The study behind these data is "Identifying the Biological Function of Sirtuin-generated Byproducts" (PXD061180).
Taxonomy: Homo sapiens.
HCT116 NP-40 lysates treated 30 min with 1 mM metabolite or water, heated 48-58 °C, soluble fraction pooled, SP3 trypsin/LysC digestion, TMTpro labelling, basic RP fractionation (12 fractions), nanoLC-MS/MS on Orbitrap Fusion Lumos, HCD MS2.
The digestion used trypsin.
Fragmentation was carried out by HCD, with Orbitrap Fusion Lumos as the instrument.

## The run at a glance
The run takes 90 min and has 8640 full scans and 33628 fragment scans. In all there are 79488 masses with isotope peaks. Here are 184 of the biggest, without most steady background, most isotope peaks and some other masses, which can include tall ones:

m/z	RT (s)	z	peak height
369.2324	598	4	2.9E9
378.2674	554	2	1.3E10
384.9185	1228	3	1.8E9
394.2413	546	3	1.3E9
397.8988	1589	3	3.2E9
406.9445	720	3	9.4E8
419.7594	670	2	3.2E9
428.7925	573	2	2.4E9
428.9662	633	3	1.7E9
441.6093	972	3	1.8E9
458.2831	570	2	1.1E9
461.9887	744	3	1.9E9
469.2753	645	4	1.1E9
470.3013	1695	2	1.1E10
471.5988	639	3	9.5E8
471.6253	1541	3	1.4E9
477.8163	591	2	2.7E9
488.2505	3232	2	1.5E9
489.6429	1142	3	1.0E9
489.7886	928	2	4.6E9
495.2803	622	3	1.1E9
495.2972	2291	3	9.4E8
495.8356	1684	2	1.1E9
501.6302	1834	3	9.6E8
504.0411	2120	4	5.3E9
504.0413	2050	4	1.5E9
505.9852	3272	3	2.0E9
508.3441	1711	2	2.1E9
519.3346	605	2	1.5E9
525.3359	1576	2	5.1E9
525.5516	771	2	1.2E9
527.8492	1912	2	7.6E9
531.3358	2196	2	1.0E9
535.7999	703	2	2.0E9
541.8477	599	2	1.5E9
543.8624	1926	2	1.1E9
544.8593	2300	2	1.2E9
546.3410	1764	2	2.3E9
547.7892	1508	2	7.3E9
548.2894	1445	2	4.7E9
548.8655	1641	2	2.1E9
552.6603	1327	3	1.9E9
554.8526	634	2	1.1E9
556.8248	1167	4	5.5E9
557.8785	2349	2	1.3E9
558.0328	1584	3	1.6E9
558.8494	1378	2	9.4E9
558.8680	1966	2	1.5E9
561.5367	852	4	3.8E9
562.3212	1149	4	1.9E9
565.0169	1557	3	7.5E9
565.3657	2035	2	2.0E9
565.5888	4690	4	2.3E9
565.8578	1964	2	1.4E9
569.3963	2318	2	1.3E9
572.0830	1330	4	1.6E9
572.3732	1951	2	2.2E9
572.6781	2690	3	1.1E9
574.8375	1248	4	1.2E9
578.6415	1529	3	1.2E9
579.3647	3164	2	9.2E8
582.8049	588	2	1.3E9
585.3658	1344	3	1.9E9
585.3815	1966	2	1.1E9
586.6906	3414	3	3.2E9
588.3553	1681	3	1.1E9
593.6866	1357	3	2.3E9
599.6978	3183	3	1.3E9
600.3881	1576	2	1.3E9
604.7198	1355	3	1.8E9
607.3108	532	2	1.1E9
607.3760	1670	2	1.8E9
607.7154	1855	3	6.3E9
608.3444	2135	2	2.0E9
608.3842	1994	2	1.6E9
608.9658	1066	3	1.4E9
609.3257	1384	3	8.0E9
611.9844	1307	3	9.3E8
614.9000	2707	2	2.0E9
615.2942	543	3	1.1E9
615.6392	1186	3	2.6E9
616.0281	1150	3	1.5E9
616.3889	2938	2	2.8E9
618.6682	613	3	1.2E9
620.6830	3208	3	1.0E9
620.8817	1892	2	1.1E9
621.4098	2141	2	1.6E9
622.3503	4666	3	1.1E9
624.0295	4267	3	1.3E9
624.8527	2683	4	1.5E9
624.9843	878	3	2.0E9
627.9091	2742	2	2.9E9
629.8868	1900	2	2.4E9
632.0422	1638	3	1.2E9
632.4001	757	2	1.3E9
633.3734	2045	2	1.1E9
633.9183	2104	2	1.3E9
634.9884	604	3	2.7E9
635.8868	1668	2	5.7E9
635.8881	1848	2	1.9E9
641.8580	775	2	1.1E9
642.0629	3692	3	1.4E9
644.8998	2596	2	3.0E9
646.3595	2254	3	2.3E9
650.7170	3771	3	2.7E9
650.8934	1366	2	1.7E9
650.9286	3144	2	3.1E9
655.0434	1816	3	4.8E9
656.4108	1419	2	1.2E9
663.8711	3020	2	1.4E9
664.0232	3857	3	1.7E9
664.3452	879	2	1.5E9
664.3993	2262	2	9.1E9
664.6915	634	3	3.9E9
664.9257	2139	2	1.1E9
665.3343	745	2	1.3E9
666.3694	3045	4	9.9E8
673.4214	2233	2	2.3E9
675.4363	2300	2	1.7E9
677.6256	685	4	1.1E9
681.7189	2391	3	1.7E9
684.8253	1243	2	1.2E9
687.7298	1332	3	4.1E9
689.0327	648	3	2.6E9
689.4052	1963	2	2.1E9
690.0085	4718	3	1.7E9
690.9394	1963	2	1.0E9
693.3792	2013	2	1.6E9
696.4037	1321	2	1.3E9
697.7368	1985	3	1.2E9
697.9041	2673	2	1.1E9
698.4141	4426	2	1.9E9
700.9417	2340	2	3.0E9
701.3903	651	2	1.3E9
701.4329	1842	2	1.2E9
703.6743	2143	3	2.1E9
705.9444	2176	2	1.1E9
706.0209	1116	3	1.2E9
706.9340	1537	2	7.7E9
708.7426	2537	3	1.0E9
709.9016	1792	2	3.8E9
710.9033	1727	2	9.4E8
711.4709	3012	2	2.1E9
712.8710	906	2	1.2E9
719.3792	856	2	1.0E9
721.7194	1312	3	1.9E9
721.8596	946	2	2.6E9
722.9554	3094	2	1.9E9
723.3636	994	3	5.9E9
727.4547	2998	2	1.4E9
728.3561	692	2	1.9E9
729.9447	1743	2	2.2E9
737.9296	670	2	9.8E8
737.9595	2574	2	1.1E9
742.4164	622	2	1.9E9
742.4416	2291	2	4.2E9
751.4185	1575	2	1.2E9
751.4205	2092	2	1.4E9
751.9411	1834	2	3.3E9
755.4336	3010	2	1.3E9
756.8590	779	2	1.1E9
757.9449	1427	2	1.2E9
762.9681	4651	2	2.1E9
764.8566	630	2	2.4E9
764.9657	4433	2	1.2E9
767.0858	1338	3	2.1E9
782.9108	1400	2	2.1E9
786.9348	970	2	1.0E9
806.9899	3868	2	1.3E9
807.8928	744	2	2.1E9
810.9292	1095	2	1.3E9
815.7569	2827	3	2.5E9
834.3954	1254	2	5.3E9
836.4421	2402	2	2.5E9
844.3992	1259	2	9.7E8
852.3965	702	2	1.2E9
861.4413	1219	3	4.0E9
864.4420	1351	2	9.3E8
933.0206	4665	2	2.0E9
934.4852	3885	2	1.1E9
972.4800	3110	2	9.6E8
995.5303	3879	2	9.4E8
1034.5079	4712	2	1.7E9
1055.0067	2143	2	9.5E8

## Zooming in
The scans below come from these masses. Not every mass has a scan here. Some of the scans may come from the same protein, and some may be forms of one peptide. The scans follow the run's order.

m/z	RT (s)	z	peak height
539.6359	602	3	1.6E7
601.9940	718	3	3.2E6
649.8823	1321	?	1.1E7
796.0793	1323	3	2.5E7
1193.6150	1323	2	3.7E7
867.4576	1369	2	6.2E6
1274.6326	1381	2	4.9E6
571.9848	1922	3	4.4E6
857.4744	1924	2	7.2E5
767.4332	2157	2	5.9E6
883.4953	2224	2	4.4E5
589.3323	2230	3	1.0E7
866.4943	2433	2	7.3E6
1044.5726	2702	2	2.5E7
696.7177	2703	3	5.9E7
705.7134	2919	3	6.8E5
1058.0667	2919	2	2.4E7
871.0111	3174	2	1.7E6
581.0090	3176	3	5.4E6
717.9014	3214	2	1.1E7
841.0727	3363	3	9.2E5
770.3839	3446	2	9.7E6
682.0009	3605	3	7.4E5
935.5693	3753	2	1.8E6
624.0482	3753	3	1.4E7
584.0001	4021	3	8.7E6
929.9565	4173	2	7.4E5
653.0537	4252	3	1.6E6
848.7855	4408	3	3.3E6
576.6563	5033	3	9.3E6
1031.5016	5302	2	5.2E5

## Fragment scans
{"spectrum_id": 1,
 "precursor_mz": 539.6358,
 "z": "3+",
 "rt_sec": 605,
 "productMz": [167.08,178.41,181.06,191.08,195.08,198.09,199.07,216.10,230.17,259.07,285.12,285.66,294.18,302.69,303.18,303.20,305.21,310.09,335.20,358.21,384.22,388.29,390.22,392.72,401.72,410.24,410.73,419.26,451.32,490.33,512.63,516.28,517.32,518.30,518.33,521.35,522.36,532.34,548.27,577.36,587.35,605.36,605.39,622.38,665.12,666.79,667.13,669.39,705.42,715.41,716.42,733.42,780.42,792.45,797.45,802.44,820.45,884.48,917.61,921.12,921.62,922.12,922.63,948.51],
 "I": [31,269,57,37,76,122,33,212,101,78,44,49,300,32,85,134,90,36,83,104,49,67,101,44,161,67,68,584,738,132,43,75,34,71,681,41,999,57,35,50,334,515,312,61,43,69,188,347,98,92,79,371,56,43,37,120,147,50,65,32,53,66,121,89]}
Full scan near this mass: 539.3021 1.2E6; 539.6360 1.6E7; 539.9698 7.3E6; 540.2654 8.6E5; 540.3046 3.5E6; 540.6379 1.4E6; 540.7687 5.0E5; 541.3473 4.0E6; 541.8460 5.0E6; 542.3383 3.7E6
Peak annotations:
451.32	y1 +K[+304.2071]
522.36	y2 +A
669.39	y3 +M[+15.9949]
335.20	y3^2+
797.45	y4 +Q
884.48	y5 +S
419.26	b1 +[+304.2071]-N
518.33	b2 +V
605.36	b3 +S
733.42	b4 +Q
820.45	b5 +S
948.51	b6 +Q
605.39	y3-CH4SO
303.20	y3-CH4SO^2+
780.42	y4-NH3
587.35	b3-H2O
715.41	b4-H2O
802.44	b5-H2O
490.33	a2
577.36	a3
705.42	a4
792.45	a5
518.30	p-CH4SO^3+
198.09	int(SQ-H2O)
216.10	int(SQ)
305.21	cleaved tag
Top hit: [+304.2071]-NVSQSQM[+15.9949]AK[+304.2071]
P(correct): 99%
Protein: Signal recognition particle subunit SRP54 (SRP54, P61011)

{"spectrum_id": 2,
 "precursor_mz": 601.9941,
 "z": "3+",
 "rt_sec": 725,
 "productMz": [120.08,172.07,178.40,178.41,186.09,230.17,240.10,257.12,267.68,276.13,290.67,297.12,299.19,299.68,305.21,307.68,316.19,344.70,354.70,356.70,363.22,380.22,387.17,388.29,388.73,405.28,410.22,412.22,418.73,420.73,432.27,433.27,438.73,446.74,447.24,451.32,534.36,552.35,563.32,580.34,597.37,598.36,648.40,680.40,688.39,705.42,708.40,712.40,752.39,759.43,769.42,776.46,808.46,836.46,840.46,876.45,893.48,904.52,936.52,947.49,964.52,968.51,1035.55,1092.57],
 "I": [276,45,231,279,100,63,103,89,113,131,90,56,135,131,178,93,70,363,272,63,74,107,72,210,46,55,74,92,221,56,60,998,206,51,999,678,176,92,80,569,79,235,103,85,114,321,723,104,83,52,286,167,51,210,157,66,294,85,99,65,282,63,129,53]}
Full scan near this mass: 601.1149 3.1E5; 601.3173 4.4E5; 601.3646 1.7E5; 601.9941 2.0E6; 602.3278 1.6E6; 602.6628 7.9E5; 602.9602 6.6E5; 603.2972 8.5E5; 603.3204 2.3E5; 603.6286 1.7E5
Peak annotations:
451.32	y1 +K[+304.2071]
598.36	y2 +M[+15.9949]
299.68	y2^2+
712.40	y3 +N
356.70	y3^2+
769.42	y4 +G
840.46	y5 +A
420.73	y5^2+
968.51	y7 +GA
433.27	b1 +[+304.2071]-Q
580.34	b2 +F
708.40	b3 +Q
836.46	b4 +Q
893.48	b5 +G
964.52	b6 +A
1035.55	b7 +A
1092.57	b8 +G
534.36	y2-CH4SO
267.68	y2-CH4SO^2+
648.40	y3-CH4SO
705.42	y4-CH4SO
752.39	y4-NH3
776.46	y5-CH4SO
388.73	y5-CH4SO^2+
412.22	y5-NH3^2+
904.52	y7-CH4SO
563.32	b2-NH3
876.45	b5-NH3
947.49	b6-NH3
405.28	a1
552.35	a2
680.40	a3
808.46	a4
936.52	a6
172.07	int(GN)
186.09	int(QG)
257.12	int(QQ)
276.13	int(FQ)
120.08	imm(F)
305.21	cleaved tag
Top hit: [+304.2071]-QFQQGAAGNM[+15.9949]K[+304.2071]
P(correct): 99%
Protein: Signal recognition particle subunit SRP54 (SRP54, P61011)

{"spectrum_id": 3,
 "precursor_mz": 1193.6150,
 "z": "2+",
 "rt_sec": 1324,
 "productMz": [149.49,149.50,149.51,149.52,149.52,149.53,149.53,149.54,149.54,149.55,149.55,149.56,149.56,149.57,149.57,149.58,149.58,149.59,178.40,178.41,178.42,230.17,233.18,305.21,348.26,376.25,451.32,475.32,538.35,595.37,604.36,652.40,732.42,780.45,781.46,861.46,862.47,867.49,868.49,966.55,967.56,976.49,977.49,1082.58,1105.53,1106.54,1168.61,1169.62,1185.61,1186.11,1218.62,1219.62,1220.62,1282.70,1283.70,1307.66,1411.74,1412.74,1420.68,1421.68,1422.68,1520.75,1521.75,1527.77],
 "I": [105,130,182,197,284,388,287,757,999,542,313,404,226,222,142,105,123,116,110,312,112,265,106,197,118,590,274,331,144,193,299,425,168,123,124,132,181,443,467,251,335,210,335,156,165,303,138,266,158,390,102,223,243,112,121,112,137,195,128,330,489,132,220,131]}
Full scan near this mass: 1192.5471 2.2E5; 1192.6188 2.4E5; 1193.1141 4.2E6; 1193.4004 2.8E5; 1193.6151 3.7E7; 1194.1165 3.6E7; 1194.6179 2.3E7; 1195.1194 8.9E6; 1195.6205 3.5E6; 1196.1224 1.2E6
Peak annotations:
451.32	y1 +K[+304.2071]
538.35	y2 +S
595.37	y3 +G
652.40	y4 +G
780.45	y5 +Q
867.49	y6 +S
966.55	y7 +V
1168.61	y9 +SD
376.25	b1 +[+304.2071]-A
475.32	b2 +V
604.36	b3 +E
732.42	b4 +Q
861.46	b5 +E
976.49	b6 +D
1105.53	b7 +E
1218.62	b8 +L
1420.68	b10 +SD
348.26	a1
305.21	cleaved tag
781.46	y5 isotope
868.49	y6 isotope
Top hit: [+304.2071]-AVEQEDELSDVSQGGSK[+304.2071]
P(correct): 99%
Protein: C-Jun-amino-terminal kinase-interacting protein 4 (SPAG9, O60271)

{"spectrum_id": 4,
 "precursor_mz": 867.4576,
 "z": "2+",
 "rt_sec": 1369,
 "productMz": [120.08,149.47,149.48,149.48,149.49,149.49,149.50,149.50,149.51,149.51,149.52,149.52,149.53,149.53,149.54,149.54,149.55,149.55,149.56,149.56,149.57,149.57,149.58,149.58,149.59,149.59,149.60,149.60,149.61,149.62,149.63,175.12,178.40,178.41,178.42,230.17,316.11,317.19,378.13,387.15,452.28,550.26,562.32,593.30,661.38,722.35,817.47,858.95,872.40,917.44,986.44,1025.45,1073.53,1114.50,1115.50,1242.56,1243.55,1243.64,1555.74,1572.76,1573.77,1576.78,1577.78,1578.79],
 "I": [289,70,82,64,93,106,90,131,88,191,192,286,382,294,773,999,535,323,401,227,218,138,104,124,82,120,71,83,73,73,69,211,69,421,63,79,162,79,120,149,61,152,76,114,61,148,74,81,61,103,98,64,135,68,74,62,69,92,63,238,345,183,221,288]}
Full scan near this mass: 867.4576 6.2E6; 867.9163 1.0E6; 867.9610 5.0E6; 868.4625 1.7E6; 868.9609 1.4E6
Peak annotations:
175.12	y1 +R
917.44	y8
1073.53	y10 +GV
1243.64	y12 +AV
562.32	b3 +[+304.2071]-GEA
661.38	b4 +V
817.47	b6 +GV
593.30	b9^2+ +HC[+57.0215]A
858.95	p-NH3^2+
120.08	imm(F)
Top hit: [+304.2071]-GEAVGVHC[+57.0215]ALGFGR
P(correct): 90%
Protein: Dual specificity protein phosphatase 23 (DUSP23, Q9BVJ7)

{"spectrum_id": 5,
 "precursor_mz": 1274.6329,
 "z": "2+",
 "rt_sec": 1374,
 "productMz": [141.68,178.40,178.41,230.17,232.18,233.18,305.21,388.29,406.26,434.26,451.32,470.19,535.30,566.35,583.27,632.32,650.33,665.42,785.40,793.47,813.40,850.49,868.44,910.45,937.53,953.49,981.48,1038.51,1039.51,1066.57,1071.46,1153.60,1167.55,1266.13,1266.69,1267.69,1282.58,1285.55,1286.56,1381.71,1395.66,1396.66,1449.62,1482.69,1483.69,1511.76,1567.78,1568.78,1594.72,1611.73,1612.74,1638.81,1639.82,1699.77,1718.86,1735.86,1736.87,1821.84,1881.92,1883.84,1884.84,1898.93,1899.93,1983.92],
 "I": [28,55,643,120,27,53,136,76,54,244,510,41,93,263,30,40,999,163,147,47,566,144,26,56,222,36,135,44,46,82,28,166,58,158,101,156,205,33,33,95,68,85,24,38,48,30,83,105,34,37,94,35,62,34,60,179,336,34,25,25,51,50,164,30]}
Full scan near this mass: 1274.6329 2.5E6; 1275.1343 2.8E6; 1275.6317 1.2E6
Peak annotations:
451.32	y1 +K[+304.2071]
566.35	y2 +D
665.42	y3 +V
793.47	y4 +Q
850.49	y5 +G
937.53	y6 +S
1066.57	y7 +E
1153.60	y8 +S
1266.69	y9 +L
1381.71	y10 +D
1567.78	y12 +GE
1638.81	y13 +A
1735.86	y14 +P
868.44	y14^2+
1898.93	y15 +Y
434.26	b1 +[+304.2071]-E
535.30	b2 +T
650.33	b3 +D
813.40	b4 +Y
910.45	b5 +P
981.48	b6 +A
1038.51	b7 +G
1167.55	b8 +E
1282.58	b9 +D
1395.66	b10 +L
1482.69	b11 +S
1611.73	b12 +E
1883.84	b15 +SGQ
1881.92	y15-NH3
632.32	b3-H2O
406.26	a1
785.40	a4
953.49	a6
1266.13	p-NH3^2+
470.19	int(PAGED)
583.27	int(PAGEDL)
305.21	cleaved tag
1039.51	b7 isotope
1267.69	y9 isotope
1396.66	b10 isotope
1483.69	b11 isotope
1568.78	y12 isotope
1639.82	y13 isotope
1736.87	y14 isotope
1884.84	b15 isotope
Top hit: [+304.2071]-ETDYPAGEDLSESGQVDK[+304.2071]
P(correct): 99%
Protein: C-Jun-amino-terminal kinase-interacting protein 4 (SPAG9, O60271)

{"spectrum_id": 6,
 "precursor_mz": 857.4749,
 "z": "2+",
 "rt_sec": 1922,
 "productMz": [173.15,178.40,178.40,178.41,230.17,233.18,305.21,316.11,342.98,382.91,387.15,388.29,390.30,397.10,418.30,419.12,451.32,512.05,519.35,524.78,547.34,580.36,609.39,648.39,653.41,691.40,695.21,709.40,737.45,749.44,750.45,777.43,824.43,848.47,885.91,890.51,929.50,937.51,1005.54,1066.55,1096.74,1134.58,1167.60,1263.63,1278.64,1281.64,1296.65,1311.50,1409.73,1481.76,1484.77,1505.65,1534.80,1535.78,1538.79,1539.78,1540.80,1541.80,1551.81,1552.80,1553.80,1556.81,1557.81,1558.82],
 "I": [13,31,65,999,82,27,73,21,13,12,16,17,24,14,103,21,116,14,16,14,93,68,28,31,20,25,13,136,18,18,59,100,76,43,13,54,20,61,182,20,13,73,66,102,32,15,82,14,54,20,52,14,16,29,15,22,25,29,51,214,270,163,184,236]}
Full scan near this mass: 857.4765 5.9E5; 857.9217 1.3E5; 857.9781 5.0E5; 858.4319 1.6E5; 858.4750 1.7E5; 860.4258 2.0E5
Peak annotations:
451.32	y1 +K[+304.2071]
580.36	y2 +E
709.40	y3 +E
824.43	y4 +D
937.51	y5 +L
1066.55	y6 +E
1167.60	y7 +T
1296.65	y8 +E
418.30	b1 +[+304.2071]-L
547.34	b2 +E
648.39	b3 +T
777.43	b4 +E
890.51	b5 +L
1005.54	b6 +D
1134.58	b7 +E
1263.63	b8 +E
691.40	y3-H2O
524.78	y6-H2O^2+
1278.64	y8-H2O
390.30	a1
519.35	a2
749.44	a4
848.47	p-H2O^2+
305.21	cleaved tag
Top hit: [+304.2071]-LETELDEEK[+304.2071]
P(correct): 99%
Protein: Cingulin (CGN, Q9P2M7)

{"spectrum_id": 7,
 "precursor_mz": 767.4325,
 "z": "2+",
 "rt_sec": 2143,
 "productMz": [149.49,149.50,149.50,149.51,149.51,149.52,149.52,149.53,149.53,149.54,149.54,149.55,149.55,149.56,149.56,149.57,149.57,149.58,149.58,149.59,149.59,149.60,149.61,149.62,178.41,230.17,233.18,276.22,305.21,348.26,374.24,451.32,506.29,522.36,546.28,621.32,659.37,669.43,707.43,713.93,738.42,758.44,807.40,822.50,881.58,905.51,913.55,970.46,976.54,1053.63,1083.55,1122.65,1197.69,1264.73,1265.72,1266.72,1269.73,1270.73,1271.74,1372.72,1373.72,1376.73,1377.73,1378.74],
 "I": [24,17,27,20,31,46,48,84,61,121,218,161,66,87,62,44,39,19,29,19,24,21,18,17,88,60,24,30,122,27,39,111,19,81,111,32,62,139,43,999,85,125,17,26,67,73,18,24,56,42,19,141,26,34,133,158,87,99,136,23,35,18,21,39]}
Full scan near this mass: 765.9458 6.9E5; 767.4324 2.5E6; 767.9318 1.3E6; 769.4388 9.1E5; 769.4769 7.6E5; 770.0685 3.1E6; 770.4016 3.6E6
Peak annotations:
451.32	y1 +K[+304.2071]
913.55	y4 +WYL
506.29	b2 +[+304.2071]-NS
621.32	b3 +D
807.40	b4 +W
970.46	b5 +Y
1083.55	b6 +L
305.21	cleaved tag
Top hit: [+304.2071]-NSDWYLK[+304.2071]
P(correct): 55%
Other contenders: something unlisted, 45%
Protein: Ras GTPase-activating-like protein IQGAP1 (IQGAP1, P46940), if the peptide is right

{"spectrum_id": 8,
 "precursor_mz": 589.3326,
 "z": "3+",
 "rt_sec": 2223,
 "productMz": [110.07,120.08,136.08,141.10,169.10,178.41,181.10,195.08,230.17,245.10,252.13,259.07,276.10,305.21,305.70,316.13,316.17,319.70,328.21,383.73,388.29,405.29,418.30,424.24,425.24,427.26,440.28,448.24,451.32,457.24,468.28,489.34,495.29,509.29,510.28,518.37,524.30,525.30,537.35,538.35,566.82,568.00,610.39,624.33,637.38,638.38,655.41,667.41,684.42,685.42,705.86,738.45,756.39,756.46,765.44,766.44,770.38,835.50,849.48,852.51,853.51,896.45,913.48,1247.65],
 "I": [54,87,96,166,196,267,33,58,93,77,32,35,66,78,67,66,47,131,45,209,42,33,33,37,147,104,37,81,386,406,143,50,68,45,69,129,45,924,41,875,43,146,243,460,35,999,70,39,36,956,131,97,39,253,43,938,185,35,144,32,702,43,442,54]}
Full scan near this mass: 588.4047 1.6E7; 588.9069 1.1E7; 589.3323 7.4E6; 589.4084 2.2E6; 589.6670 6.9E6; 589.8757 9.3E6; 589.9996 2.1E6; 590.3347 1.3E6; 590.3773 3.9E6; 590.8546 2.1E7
Peak annotations:
451.32	y1 +K[+304.2071]
538.35	y2 +S
685.42	y3 +F
756.46	y4 +A
853.51	y5 +P
427.26	y5^2+
468.28	b1 +[+304.2071]-Y
525.30	b2 +G
638.38	b3 +I
766.44	b4 +Q
913.48	b5 +M[+15.9949]
667.41	y3-H2O
738.45	y4-H2O
835.50	y5-H2O
849.48	b5-CH4SO
896.45	b5-NH3
440.28	a1
610.39	a3
568.00	p-CH4SO^3+
141.10	int(PA-CO)
169.10	int(PA)
245.10	int(M[+15.9949]P)
276.10	int(QM[+15.9949])
316.13	int(M[+15.9949]PA)
316.17	int(PAF)
120.08	imm(F)
136.08	imm(Y)
305.21	cleaved tag
Top hit: [+304.2071]-YGIQM[+15.9949]PAFSK[+304.2071]
P(correct): 99%
Protein: Ras GTPase-activating-like protein IQGAP1 (IQGAP1, P46940)

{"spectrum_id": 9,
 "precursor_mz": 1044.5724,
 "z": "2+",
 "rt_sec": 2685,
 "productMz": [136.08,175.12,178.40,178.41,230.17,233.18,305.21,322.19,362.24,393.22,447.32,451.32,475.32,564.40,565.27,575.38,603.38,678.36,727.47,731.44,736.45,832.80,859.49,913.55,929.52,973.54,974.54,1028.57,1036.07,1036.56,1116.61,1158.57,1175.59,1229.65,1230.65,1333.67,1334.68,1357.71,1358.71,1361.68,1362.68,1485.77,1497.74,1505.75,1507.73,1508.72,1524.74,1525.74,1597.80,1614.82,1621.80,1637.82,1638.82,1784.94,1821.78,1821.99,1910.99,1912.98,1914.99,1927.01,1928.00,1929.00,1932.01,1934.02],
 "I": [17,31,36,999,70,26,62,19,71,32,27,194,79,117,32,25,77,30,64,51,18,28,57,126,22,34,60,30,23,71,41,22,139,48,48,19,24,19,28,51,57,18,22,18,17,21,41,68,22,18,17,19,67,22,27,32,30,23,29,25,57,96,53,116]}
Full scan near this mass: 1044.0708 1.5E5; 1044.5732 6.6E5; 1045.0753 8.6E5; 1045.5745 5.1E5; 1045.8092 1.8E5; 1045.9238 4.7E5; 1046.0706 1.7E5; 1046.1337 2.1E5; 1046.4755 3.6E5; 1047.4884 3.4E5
Peak annotations:
451.32	y1 +K[+304.2071]
564.40	y2 +L
727.47	y3 +Y
913.55	y4 +W
1028.57	y5 +D
1229.65	y7 +NS
1357.71	y8 +Q
1485.77	y9 +Q
362.24	b1 +[+304.2071]-G
475.32	b2 +L
603.38	b3 +Q
731.44	b4 +Q
859.49	b5 +Q
973.54	b6 +N
1175.59	b8 +SD
1361.68	b9 +W
1524.74	b10 +Y
1637.82	b11 +L
1158.57	b8-NH3
447.32	a2
575.38	a3
1333.67	a9
1036.07	p-NH3^2+
136.08	imm(Y)
305.21	cleaved tag
1230.65	y7 isotope
1334.68	a9 isotope
1358.71	y8 isotope
1362.68	b9 isotope
1525.74	b10 isotope
Top hit: [+304.2071]-GLQQQNSDWYLK[+304.2071]
P(correct): 99%
Protein: Ras GTPase-activating-like protein IQGAP1 (IQGAP1, P46940)

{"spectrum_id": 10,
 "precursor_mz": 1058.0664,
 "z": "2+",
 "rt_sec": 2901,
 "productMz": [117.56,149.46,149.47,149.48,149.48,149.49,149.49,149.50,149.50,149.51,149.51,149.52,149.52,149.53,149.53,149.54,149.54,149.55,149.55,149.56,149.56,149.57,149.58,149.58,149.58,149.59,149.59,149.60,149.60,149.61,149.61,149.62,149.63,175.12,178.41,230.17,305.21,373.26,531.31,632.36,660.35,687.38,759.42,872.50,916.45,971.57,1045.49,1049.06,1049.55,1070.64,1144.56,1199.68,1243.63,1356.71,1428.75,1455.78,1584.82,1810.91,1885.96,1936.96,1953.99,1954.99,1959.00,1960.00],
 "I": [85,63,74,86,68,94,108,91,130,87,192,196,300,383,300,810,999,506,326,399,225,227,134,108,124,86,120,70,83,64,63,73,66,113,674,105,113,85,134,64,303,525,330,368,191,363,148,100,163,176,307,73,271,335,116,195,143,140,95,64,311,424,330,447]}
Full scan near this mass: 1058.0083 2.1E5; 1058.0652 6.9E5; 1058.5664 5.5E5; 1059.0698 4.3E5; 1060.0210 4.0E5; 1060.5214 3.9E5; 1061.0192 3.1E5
Peak annotations:
175.12	y1 +R
373.26	y3 +VV
687.38	y6 +QGE
916.45	y8 +ND
1045.49	y9 +E
1144.56	y10 +V
1243.63	y11 +V
1356.71	y12 +L
1455.78	y13 +V
1584.82	y14 +E
531.31	b2 +[+304.2071]-PE
660.35	b3 +E
759.42	b4 +V
872.50	b5 +L
971.57	b6 +V
1070.64	b7 +V
1199.68	b8 +E
1428.75	b10 +ND
632.36	a3
1049.06	p-H2O^2+
1049.55	p-NH3^2+
305.21	cleaved tag
Top hit: [+304.2071]-PEEVLVVENDQGEVVR
P(correct): 99%
Protein: Exportin-1 (XPO1, O14980)

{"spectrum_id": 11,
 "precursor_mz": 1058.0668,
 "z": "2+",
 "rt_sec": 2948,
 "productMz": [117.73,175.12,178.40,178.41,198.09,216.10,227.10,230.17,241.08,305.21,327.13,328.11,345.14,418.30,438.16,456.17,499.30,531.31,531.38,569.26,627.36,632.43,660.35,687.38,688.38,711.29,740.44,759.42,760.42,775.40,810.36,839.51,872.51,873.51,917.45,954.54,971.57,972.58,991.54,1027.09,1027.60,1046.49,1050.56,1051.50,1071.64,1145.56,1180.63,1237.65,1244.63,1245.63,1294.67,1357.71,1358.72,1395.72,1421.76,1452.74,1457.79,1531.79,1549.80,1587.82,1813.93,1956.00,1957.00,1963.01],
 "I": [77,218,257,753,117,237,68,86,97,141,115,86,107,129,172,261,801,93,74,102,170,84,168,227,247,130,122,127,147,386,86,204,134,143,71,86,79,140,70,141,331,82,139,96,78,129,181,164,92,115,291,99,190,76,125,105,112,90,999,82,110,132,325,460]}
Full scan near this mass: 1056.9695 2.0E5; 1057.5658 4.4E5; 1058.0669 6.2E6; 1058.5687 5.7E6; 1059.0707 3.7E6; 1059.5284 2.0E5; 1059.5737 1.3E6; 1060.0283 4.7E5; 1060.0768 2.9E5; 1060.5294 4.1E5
The same precursor as scan 10. Recurring here: that scan's b2, b3, b4, b5, b6, y1 and y6.
Peak annotations:
175.12	y1 +R
687.38	y6
531.31	b2 +[+304.2071]-PE
660.35	b3 +E
759.42	b4 +V
872.51	b5 +L
971.57	b6 +V
305.21	cleaved tag
873.51	b5 isotope
Top hit: [+304.2071]-PEEVLVVENDQGEVVR
P(correct): 90%
Protein: Exportin-1 (XPO1, O14980)

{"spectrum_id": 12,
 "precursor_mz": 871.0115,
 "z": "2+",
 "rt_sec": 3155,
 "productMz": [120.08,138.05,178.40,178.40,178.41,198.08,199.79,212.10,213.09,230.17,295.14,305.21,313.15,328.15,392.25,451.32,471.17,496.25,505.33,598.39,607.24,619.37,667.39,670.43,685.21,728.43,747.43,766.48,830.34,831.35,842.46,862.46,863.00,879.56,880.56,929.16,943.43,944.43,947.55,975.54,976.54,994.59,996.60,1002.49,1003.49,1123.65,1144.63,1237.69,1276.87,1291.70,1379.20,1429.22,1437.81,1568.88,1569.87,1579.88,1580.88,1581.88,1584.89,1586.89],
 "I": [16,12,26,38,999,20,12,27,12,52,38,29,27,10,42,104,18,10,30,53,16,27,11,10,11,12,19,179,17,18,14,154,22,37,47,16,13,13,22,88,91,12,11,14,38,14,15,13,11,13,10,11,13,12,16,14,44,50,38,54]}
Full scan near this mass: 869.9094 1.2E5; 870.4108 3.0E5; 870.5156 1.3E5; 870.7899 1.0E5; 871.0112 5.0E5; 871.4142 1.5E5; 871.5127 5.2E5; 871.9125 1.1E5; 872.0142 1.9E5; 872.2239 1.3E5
Peak annotations:
451.32	y1 +K[+304.2071]
598.39	y2 +F
766.48	y4 +PA
879.56	y5 +I
994.59	y6 +D
392.25	b1 +[+304.2071]-S
505.33	b2 +L
619.37	b3 +N
747.43	b4 +Q
862.46	b5 +D
975.54	b6 +I
947.55	a6
120.08	imm(F)
305.21	cleaved tag
976.54	b6 isotope
Top hit: [+304.2071]-SLNQDIPAFK[+304.2071]
P(correct): 99%
Protein: Exportin-1 (XPO1, O14980)

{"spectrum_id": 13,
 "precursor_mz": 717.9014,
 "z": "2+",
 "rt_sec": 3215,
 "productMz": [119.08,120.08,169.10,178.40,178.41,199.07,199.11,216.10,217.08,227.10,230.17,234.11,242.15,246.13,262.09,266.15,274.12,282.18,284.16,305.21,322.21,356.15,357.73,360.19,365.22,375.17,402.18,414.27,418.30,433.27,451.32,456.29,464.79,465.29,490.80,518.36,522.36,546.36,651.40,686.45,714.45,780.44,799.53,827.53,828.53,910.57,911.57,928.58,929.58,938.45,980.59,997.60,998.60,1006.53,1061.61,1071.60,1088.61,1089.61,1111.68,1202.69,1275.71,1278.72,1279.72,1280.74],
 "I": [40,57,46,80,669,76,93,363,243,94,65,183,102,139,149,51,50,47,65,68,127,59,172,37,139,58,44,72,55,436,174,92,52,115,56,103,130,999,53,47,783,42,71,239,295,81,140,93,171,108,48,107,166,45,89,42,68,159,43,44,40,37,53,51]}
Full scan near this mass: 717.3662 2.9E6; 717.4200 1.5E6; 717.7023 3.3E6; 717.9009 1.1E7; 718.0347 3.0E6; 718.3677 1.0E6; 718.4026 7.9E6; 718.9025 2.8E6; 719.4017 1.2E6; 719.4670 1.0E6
Peak annotations:
234.11	y2 +QS
433.27	b1 +[+304.2071]-Q
546.36	b2 +I
714.45	b4 +PA
827.53	b5 +I
928.58	b6 +T
1088.61	b7 +C[+57.0215]
216.10	y2-H2O
217.08	y2-NH3
910.57	b6-H2O
518.36	a2
686.45	a4
799.53	a5
169.10	int(PA)
242.15	int(IQ)
246.13	int(C[+57.0215]I-CO)
262.09	int(TC[+57.0215])
274.12	int(C[+57.0215]I)
282.18	int(IPA)
375.17	int(ITC[+57.0215])
402.18	int(C[+57.0215]IQ)
305.21	cleaved tag
Top hit: [+304.2071]-QIPAITC[+57.0215]IQS
P(correct): 99%
Protein: Ras GTPase-activating-like protein IQGAP1 (IQGAP1, P46940)

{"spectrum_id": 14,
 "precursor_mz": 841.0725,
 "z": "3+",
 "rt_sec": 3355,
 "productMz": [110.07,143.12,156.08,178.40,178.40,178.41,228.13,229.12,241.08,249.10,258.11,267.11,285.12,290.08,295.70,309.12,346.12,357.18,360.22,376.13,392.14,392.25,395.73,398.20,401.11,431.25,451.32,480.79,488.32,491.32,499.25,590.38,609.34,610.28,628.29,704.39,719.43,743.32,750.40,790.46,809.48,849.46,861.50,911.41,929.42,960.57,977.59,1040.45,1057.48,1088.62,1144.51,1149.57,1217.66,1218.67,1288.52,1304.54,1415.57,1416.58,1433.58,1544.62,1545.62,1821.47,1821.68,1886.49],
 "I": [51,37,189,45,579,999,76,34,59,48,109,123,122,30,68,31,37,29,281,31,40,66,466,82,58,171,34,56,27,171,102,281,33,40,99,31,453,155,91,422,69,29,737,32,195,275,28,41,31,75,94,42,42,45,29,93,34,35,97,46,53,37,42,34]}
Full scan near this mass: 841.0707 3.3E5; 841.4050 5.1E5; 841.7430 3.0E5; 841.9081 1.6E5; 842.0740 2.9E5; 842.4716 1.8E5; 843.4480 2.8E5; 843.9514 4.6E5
Peak annotations:
156.08	y1 +H
285.12	y2 +E
398.20	y3 +I
499.25	y4 +T
628.29	y5 +E
743.32	y6 +D
929.42	y8 +SV
1057.48	y9 +Q
1144.51	y10 +S
1304.54	y11 +C[+57.0215]
1433.58	y12 +E
392.25	b1 +[+304.2071]-S
491.32	b2 +V
590.38	b3 +V
719.43	b4 +E
790.46	b5 +A
861.50	b6 +A
960.57	b7 +V
1088.62	b8 +Q
1217.66	b9 +E
267.11	y2-H2O
610.28	y5-H2O
911.41	y8-H2O
1040.45	y9-NH3
1415.57	y12-H2O
1544.62	y13-NH3
228.13	int(VQ)
229.12	int(VE)
258.11	int(QE)
290.08	int(EC[+57.0215])
346.12	int(DET)
357.18	int(VQE)
376.13	int(C[+57.0215]SQ)
110.07	imm(H)
1218.67	b9 isotope
1416.58	y12-H2O isotope
1545.62	y13-NH3 isotope
Top hit: [+304.2071]-SVVEAAVQEC[+57.0215]SQSVDETIEH
P(correct): 99%
Protein: DNA polymerase epsilon subunit 2 (POLE2, P56282)

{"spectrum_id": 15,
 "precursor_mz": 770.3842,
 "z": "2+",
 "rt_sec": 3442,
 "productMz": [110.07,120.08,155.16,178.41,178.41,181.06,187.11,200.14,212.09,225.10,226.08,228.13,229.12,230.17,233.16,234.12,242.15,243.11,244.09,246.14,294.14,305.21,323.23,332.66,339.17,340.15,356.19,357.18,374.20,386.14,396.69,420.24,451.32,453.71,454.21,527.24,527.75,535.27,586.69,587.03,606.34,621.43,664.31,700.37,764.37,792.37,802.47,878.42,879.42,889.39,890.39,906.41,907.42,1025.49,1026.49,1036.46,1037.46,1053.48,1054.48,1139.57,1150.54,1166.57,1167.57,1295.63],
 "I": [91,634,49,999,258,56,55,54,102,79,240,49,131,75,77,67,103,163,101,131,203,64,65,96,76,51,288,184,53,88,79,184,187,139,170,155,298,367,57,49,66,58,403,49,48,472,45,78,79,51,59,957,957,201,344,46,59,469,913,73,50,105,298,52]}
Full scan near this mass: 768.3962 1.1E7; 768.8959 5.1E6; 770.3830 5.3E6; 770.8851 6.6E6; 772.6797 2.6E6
Peak annotations:
246.14	y2 +NL
374.20	y3 +Q
420.24	b1 +[+304.2071]-D
535.27	b2 +D
664.31	b3 +E
792.37	b4 +Q
906.41	b5 +N
1053.48	b6 +F
1166.57	b7 +I
228.13	y2-H2O
229.12	y2-NH3
356.19	y3-H2O
357.18	y3-NH3
889.39	b5-NH3
1036.46	b6-NH3
764.37	a4
878.42	a5
1025.49	a6
120.08	imm(F)
305.21	cleaved tag
879.42	a5 isotope
907.42	b5 isotope
1037.46	b6-NH3 isotope
Top hit: [+304.2071]-DDEQNFIQNL
P(correct): 99%
Protein: Exportin-1 (XPO1, O14980)

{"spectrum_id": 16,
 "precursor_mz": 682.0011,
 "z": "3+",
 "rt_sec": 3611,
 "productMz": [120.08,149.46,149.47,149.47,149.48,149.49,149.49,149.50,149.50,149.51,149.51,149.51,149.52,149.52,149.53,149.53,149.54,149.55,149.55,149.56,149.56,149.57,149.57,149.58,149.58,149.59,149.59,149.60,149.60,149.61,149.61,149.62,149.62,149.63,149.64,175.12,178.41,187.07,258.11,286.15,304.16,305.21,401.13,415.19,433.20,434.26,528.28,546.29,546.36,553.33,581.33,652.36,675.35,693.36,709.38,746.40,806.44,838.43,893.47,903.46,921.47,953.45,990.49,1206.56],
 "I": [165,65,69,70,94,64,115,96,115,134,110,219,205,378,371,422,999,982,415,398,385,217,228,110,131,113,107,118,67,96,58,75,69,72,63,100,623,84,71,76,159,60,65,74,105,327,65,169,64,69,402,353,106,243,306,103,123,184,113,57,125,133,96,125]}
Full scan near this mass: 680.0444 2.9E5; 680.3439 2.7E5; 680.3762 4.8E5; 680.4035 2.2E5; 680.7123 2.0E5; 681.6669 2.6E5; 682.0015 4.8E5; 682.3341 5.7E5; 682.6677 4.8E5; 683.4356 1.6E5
Peak annotations:
175.12	y1 +R
304.16	y2 +E
433.20	y3 +E
546.29	y4 +L
693.36	y5 +F
806.44	y6 +L
921.47	y7 +D
990.49	y8 +S[-18.0106]
1206.56	y10 +DT
434.26	b1 +[+304.2071]-E
581.33	b2 +F
652.36	b3 +A
709.38	b4 +G
838.43	b5 +E
953.45	b6 +D
286.15	y2-H2O
415.19	y3-H2O
528.28	y4-H2O
675.35	y5-H2O
903.46	y7-H2O
553.33	a2
258.11	int(AGE)
401.13	int(DTS[-18.0106]D)
120.08	imm(F)
305.21	cleaved tag
Top hit: [+304.2071]-EFAGEDTS[-18.0106]DLFLEER
P(correct): 50%
Other contenders: [+304.2071]-EFAGEDT[-18.0106]SDLFLEER, 25%; [+304.2071]-EFAGEDTSD[-18.0106]LFLEER, 15%
Protein: Exportin-1 (XPO1, O14980)

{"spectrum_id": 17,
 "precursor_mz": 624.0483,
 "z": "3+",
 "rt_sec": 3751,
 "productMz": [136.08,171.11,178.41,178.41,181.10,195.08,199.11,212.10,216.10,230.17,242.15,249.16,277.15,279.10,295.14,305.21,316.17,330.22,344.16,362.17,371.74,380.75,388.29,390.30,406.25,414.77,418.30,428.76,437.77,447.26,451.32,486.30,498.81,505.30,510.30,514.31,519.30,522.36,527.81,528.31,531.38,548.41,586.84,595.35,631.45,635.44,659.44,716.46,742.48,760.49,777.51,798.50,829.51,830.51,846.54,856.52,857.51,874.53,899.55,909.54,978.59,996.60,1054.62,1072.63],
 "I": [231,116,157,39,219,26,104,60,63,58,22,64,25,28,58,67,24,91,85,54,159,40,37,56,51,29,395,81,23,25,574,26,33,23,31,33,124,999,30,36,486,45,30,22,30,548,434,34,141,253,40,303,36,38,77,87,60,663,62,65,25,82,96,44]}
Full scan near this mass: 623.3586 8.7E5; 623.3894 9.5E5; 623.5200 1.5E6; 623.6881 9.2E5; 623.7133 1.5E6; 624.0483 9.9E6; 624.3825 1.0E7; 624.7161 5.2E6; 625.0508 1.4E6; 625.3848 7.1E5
Peak annotations:
451.32	y1 +K[+304.2071]
522.36	y2 +A
635.44	y3 +L
798.50	y4 +Y
899.55	y5 +T
996.60	y6 +P
498.81	y6^2+
418.30	b1 +[+304.2071]-L
531.38	b2 +L
659.44	b3 +Q
760.49	b4 +T
874.53	b5 +N
1072.63	b7 +PT
978.59	y6-H2O
742.48	b4-H2O
856.52	b5-H2O
857.51	b5-NH3
1054.62	b7-H2O
390.30	a1
631.45	a3
846.54	a5
171.11	int(PT-CO)
181.10	int(PT-H2O)
199.11	int(PT)
212.10	int(NP)
216.10	int(TN)
242.15	int(LQ)
249.16	int(YL-CO)
277.15	int(YL)
344.16	int(PTY-H2O)
362.17	int(PTY)
136.08	imm(Y)
305.21	cleaved tag
Top hit: [+304.2071]-LLQTNPTYLAK[+304.2071]
P(correct): 99%
Protein: Ras GTPase-activating-like protein IQGAP1 (IQGAP1, P46940)

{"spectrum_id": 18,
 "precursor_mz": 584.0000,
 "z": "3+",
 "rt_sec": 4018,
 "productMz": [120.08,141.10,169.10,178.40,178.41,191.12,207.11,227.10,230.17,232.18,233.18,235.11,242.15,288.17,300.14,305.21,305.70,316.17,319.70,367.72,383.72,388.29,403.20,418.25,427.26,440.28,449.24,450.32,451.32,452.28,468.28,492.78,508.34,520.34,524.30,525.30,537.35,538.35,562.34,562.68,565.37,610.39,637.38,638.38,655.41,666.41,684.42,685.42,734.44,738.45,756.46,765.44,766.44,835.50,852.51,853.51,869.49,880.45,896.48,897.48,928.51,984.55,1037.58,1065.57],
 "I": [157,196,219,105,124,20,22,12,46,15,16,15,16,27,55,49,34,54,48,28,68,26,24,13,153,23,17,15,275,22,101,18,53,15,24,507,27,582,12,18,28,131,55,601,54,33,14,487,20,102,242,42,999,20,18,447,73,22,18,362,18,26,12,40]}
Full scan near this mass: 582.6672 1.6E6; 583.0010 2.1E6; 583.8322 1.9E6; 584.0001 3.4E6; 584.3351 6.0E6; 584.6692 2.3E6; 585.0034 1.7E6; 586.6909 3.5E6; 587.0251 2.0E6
Compared with scan 8, the neutral mass is about 16.00 Da lighter. Shared peaks include that scan's b3, b4, y1, y2, y3, y4, y5 and y5^2+. Shifted by that mass: scan 8's b5 to 897.48.
Peak annotations:
451.32	y1 +K[+304.2071]
538.35	y2 +S
685.42	y3 +F
756.46	y4 +A
853.51	y5 +P
427.26	y5^2+
984.55	y6 +M
492.78	y6^2+
468.28	b1 +[+304.2071]-Y
525.30	b2 +G
638.38	b3 +I
766.44	b4 +Q
897.48	b5 +M
1065.57	b7 +PA
520.34	y2-H2O
738.45	y4-H2O
835.50	y5-H2O
418.25	y5-H2O^2+
880.45	b5-NH3
440.28	a1
610.39	a3
869.49	a5
1037.58	a7
141.10	int(PA-CO)
169.10	int(PA)
207.11	int(FS-CO)
235.11	int(FS)
242.15	int(IQ)
300.14	int(MPA)
316.17	int(PAF)
403.20	int(PAFS)
120.08	imm(F)
305.21	cleaved tag
Top hit: [+304.2071]-YGIQMPAFSK[+304.2071]
P(correct): 99%
Protein: Ras GTPase-activating-like protein IQGAP1 (IQGAP1, P46940)

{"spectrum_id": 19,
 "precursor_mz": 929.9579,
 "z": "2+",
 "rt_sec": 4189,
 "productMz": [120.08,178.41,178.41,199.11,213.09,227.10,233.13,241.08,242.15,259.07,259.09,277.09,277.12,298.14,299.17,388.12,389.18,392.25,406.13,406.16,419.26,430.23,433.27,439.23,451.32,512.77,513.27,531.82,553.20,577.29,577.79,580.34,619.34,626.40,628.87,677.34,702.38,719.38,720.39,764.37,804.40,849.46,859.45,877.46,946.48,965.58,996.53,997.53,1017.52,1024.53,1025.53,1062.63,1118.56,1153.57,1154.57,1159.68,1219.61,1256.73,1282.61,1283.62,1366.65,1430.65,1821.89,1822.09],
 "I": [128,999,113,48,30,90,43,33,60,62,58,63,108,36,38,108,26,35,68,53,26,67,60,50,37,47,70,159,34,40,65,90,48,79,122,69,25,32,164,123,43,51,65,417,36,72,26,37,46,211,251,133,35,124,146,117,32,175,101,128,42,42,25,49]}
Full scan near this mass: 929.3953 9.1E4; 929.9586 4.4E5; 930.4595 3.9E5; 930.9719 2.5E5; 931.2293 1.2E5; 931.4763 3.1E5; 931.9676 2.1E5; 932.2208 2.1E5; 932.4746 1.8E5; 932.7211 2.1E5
Peak annotations:
433.27	b1 +[+304.2071]-Q
677.34	b3 +ED
764.37	b4 +S
877.46	b5 +L
1024.53	b6 +F
1153.57	b7 +E
1282.61	b8 +E
299.17	y3-H2O
859.45	b5-H2O
849.46	a5
996.53	a6
388.12	int(EEM[+15.9949]-H2O)
389.18	int(M[+15.9949]LQ)
406.13	int(EEM[+15.9949])
406.16	int(FEE)
553.20	int(FEEM[+15.9949])
120.08	imm(F)
1025.53	b6 isotope
1154.57	b7 isotope
1283.62	b8 isotope
Top hit: [+304.2071]-QEDSLFEEM[+15.9949]LQVA
P(correct): 99%
Protein: Signal recognition particle subunit SRP54 (SRP54, P61011)

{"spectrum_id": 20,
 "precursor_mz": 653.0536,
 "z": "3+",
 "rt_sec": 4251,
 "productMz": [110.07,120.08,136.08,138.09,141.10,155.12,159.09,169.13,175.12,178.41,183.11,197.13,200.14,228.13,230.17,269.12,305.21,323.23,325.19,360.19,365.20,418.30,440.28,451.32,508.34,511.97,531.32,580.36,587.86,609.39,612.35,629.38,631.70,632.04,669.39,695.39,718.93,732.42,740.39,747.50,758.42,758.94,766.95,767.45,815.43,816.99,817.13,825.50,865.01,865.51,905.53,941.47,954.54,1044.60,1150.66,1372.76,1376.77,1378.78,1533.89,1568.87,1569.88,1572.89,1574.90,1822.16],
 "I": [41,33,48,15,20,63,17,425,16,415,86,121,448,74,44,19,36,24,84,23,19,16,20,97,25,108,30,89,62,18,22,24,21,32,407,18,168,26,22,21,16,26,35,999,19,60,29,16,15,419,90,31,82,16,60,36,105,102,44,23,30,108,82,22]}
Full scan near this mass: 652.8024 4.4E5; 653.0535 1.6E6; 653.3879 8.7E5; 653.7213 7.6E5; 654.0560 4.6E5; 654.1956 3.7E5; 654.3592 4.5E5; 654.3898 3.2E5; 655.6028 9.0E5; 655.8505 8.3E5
Peak annotations:
451.32	y1 +K[+304.2071]
580.36	y2 +E
695.39	y3 +D
905.53	y5 +PL
531.32	y6^2+ +R
587.86	y7^2+ +L
669.39	y8^2+ +Y
718.93	y9^2+ +V
1533.89	y10 +P
767.45	y10^2+
816.99	y11^2+ +V
865.51	y12^2+ +P
228.13	b2 +NL
325.19	b3 +P
1044.60	y6-NH3
758.94	y10-NH3^2+
200.14	a2
169.13	int(PV-CO)
197.13	int(PV)
360.19	int(PVY)
629.38	int(PVYLR)
136.08	imm(Y)
305.21	cleaved tag
Top hit: NLPVPVYLRPLDEK[+304.2071]
P(correct): 99%
Protein: C-Jun-amino-terminal kinase-interacting protein 4 (SPAG9, O60271)

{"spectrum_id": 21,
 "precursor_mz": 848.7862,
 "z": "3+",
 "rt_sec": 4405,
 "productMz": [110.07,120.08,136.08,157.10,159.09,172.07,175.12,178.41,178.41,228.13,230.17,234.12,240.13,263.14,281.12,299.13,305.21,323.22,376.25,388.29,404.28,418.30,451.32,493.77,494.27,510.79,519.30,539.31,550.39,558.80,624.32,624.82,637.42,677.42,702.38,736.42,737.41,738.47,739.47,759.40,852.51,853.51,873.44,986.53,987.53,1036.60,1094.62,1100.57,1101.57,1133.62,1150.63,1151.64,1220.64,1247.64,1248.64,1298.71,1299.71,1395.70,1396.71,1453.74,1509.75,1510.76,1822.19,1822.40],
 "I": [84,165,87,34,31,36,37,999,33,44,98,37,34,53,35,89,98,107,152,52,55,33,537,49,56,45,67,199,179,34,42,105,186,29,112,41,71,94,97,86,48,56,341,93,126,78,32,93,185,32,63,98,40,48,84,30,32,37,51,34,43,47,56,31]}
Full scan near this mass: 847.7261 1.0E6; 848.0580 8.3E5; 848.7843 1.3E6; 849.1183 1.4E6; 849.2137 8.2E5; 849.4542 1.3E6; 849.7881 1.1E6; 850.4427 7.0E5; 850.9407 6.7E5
Peak annotations:
451.32	y1 +K[+304.2071]
550.39	y2 +V
637.42	y3 +S
738.47	y4 +T
852.51	y5 +N
1036.60	y7 +PS
1150.63	y9 +GG
376.25	b1 +[+304.2071]-A
539.31	b2 +Y
702.38	b3 +Y
759.40	b4 +G
873.44	b5 +N
986.53	b6 +I
1100.57	b7 +N
1247.64	b8 +F
1133.62	y9-NH3
172.07	int(GN)
228.13	int(NI)
281.12	int(PSN-H2O)
299.13	int(PSN)
120.08	imm(F)
136.08	imm(Y)
305.21	cleaved tag
Top hit: [+304.2071]-AYYGNINFFGGPSNTSVK[+304.2071]
P(correct): 99%
Protein: DNA polymerase epsilon subunit 2 (POLE2, P56282)

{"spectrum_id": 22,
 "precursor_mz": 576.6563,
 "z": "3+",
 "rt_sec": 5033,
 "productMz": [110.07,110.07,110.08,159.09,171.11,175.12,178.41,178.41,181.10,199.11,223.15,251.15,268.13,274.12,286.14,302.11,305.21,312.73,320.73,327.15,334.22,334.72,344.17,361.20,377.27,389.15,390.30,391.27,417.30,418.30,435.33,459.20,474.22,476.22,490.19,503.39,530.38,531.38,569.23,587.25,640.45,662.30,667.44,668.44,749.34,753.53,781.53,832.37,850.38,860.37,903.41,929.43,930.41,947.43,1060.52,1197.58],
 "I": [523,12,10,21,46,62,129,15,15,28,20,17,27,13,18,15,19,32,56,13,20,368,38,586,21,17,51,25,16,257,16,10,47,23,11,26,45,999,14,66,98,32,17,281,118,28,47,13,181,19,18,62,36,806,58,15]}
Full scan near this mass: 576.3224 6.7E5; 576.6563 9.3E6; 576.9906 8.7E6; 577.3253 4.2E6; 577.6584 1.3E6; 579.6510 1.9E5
Peak annotations:
175.12	y1 +R
361.20	y2 +W
476.22	y3 +D
662.30	y4 +W
749.34	y5 +S
850.38	y6 +T
947.43	y7 +P
474.22	y7^2+
1060.52	y8 +L
1197.58	y9 +H
418.30	b1 +[+304.2071]-I
531.38	b2 +L
668.44	b3 +H
334.72	b3^2+
781.53	b4 +L
391.27	b4^2+
344.17	y2-NH3
459.20	y3-NH3
832.37	y6-H2O
929.43	y7-H2O
930.41	y7-NH3
390.30	a1
503.39	a2
640.45	a3
753.53	a4
171.11	int(PT-CO)
181.10	int(PT-H2O)
199.11	int(PT)
223.15	int(LH-CO)
251.15	int(LH)
268.13	int(PTS-H2O)
274.12	int(SW)
286.14	int(PTS)
302.11	int(WD)
389.15	int(SWD)
490.19	int(TSWD)
587.25	int(PTSWD)
110.07	imm(H)
159.09	imm(W)
305.21	cleaved tag
Top hit: [+304.2071]-ILHLPTSWDWR
P(correct): 99%
Protein: Dipeptidyl peptidase 1 (CTSC, P53634)

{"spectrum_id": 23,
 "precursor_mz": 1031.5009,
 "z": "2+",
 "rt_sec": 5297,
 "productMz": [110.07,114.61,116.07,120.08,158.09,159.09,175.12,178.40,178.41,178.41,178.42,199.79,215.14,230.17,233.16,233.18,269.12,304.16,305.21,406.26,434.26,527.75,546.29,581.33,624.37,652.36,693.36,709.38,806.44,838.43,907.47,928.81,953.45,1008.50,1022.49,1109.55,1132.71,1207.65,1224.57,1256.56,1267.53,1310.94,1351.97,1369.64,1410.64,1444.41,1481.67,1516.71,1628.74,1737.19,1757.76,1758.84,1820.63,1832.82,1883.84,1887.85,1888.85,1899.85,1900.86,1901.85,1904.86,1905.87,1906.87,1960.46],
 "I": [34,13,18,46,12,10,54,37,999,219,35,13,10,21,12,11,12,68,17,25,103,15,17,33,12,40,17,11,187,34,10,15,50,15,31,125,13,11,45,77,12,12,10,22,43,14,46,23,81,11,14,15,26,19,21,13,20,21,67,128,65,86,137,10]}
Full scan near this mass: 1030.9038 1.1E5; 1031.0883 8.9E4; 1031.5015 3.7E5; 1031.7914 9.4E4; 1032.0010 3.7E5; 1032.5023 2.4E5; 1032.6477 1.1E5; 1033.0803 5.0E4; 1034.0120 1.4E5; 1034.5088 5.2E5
Peak annotations:
175.12	y1 +R
304.16	y2 +E
546.29	y4 +LE
693.36	y5 +F
806.44	y6 +L
1008.50	y8 +SD
1109.55	y9 +T
1224.57	y10 +D
1410.64	y12 +GE
1481.67	y13 +A
1628.74	y14 +F
434.26	b1 +[+304.2071]-E
581.33	b2 +F
652.36	b3 +A
709.38	b4 +G
838.43	b5 +E
953.45	b6 +D
1256.56	b9 +TSD
1369.64	b10 +L
1516.71	b11 +F
1758.84	b13 +LE
158.09	y1-NH3
406.26	a1
624.37	a3
1022.49	p-H2O^2+
120.08	imm(F)
305.21	cleaved tag
Top hit: [+304.2071]-EFAGEDTSDLFLEER
P(correct): 99%
Protein: Exportin-1 (XPO1, O14980)

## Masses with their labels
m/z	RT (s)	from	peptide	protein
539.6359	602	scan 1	[+304.2071]-NVSQSQM[+15.9949]AK[+304.2071]	SRP54
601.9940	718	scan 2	[+304.2071]-QFQQGAAGNM[+15.9949]K[+304.2071]	SRP54
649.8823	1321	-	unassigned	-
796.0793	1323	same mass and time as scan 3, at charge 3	[+304.2071]-AVEQEDELSDVSQGGSK[+304.2071]	SPAG9
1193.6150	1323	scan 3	[+304.2071]-AVEQEDELSDVSQGGSK[+304.2071]	SPAG9
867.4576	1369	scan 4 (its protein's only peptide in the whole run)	[+304.2071]-GEAVGVHC[+57.0215]ALGFGR	DUSP23 (rests on one peptide)
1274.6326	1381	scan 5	[+304.2071]-ETDYPAGEDLSESGQVDK[+304.2071]	SPAG9
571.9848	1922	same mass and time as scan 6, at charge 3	[+304.2071]-LETELDEEK[+304.2071]	CGN
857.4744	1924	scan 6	[+304.2071]-LETELDEEK[+304.2071]	CGN
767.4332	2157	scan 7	[+304.2071]-NSDWYLK[+304.2071] (uncertain)	IQGAP1, if the peptide is right
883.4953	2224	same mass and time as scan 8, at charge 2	[+304.2071]-YGIQM[+15.9949]PAFSK[+304.2071]	IQGAP1
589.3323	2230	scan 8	[+304.2071]-YGIQM[+15.9949]PAFSK[+304.2071]	IQGAP1
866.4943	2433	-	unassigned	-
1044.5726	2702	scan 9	[+304.2071]-GLQQQNSDWYLK[+304.2071]	IQGAP1
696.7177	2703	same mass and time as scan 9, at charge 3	[+304.2071]-GLQQQNSDWYLK[+304.2071]	IQGAP1
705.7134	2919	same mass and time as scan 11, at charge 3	[+304.2071]-PEEVLVVENDQGEVVR	XPO1
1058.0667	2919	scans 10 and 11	[+304.2071]-PEEVLVVENDQGEVVR	XPO1
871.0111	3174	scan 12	[+304.2071]-SLNQDIPAFK[+304.2071]	XPO1
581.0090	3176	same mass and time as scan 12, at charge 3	[+304.2071]-SLNQDIPAFK[+304.2071]	XPO1
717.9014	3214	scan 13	[+304.2071]-QIPAITC[+57.0215]IQS	IQGAP1
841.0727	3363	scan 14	[+304.2071]-SVVEAAVQEC[+57.0215]SQSVDETIEH	POLE2
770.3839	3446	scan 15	[+304.2071]-DDEQNFIQNL	XPO1
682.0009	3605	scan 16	[+304.2071]-EFAGEDTS[-18.0106]DLFLEER (site uncertain)	XPO1
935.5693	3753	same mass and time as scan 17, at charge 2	[+304.2071]-LLQTNPTYLAK[+304.2071]	IQGAP1
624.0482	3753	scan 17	[+304.2071]-LLQTNPTYLAK[+304.2071]	IQGAP1
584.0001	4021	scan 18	[+304.2071]-YGIQMPAFSK[+304.2071]	IQGAP1
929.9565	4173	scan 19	[+304.2071]-QEDSLFEEM[+15.9949]LQVA	SRP54
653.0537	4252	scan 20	NLPVPVYLRPLDEK[+304.2071]	SPAG9
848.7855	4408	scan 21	[+304.2071]-AYYGNINFFGGPSNTSVK[+304.2071]	POLE2
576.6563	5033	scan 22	[+304.2071]-ILHLPTSWDWR	CTSC
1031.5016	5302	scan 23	[+304.2071]-EFAGEDTSDLFLEER	XPO1

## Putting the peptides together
- Scans 1, 2 and 19: 3 peptides of Signal recognition particle subunit SRP54 (SRP54, P61011). These scans cover residues 197-209, 449-457 and 486-496 of its 504 residues.
- Scans 3, 5 and 20: 3 peptides of C-Jun-amino-terminal kinase-interacting protein 4 (SPAG9, O60271). These scans cover residues 257-273, 668-681 and 803-820 of its 1321 residues.
- Scans 8, 9, 13, 17 and 18: 4 peptides of Ras GTPase-activating-like protein IQGAP1 (IQGAP1, P46940). These scans cover residues 192-201, 337-348, 775-784 and 978-988 of its 1657 residues. Scan 7 may belong here too.
- Scans 10, 11, 12, 15, 16 and 23: 4 peptides of Exportin-1 (XPO1, O14980). These scans cover residues 313-322, 427-442, 1003-1012 and 1024-1038 of its 1071 residues.
- Scans 14 and 21: 2 peptides of DNA polymerase epsilon subunit 2 (POLE2, P56282). These scans cover residues 65-84 and 253-270 of its 527 residues.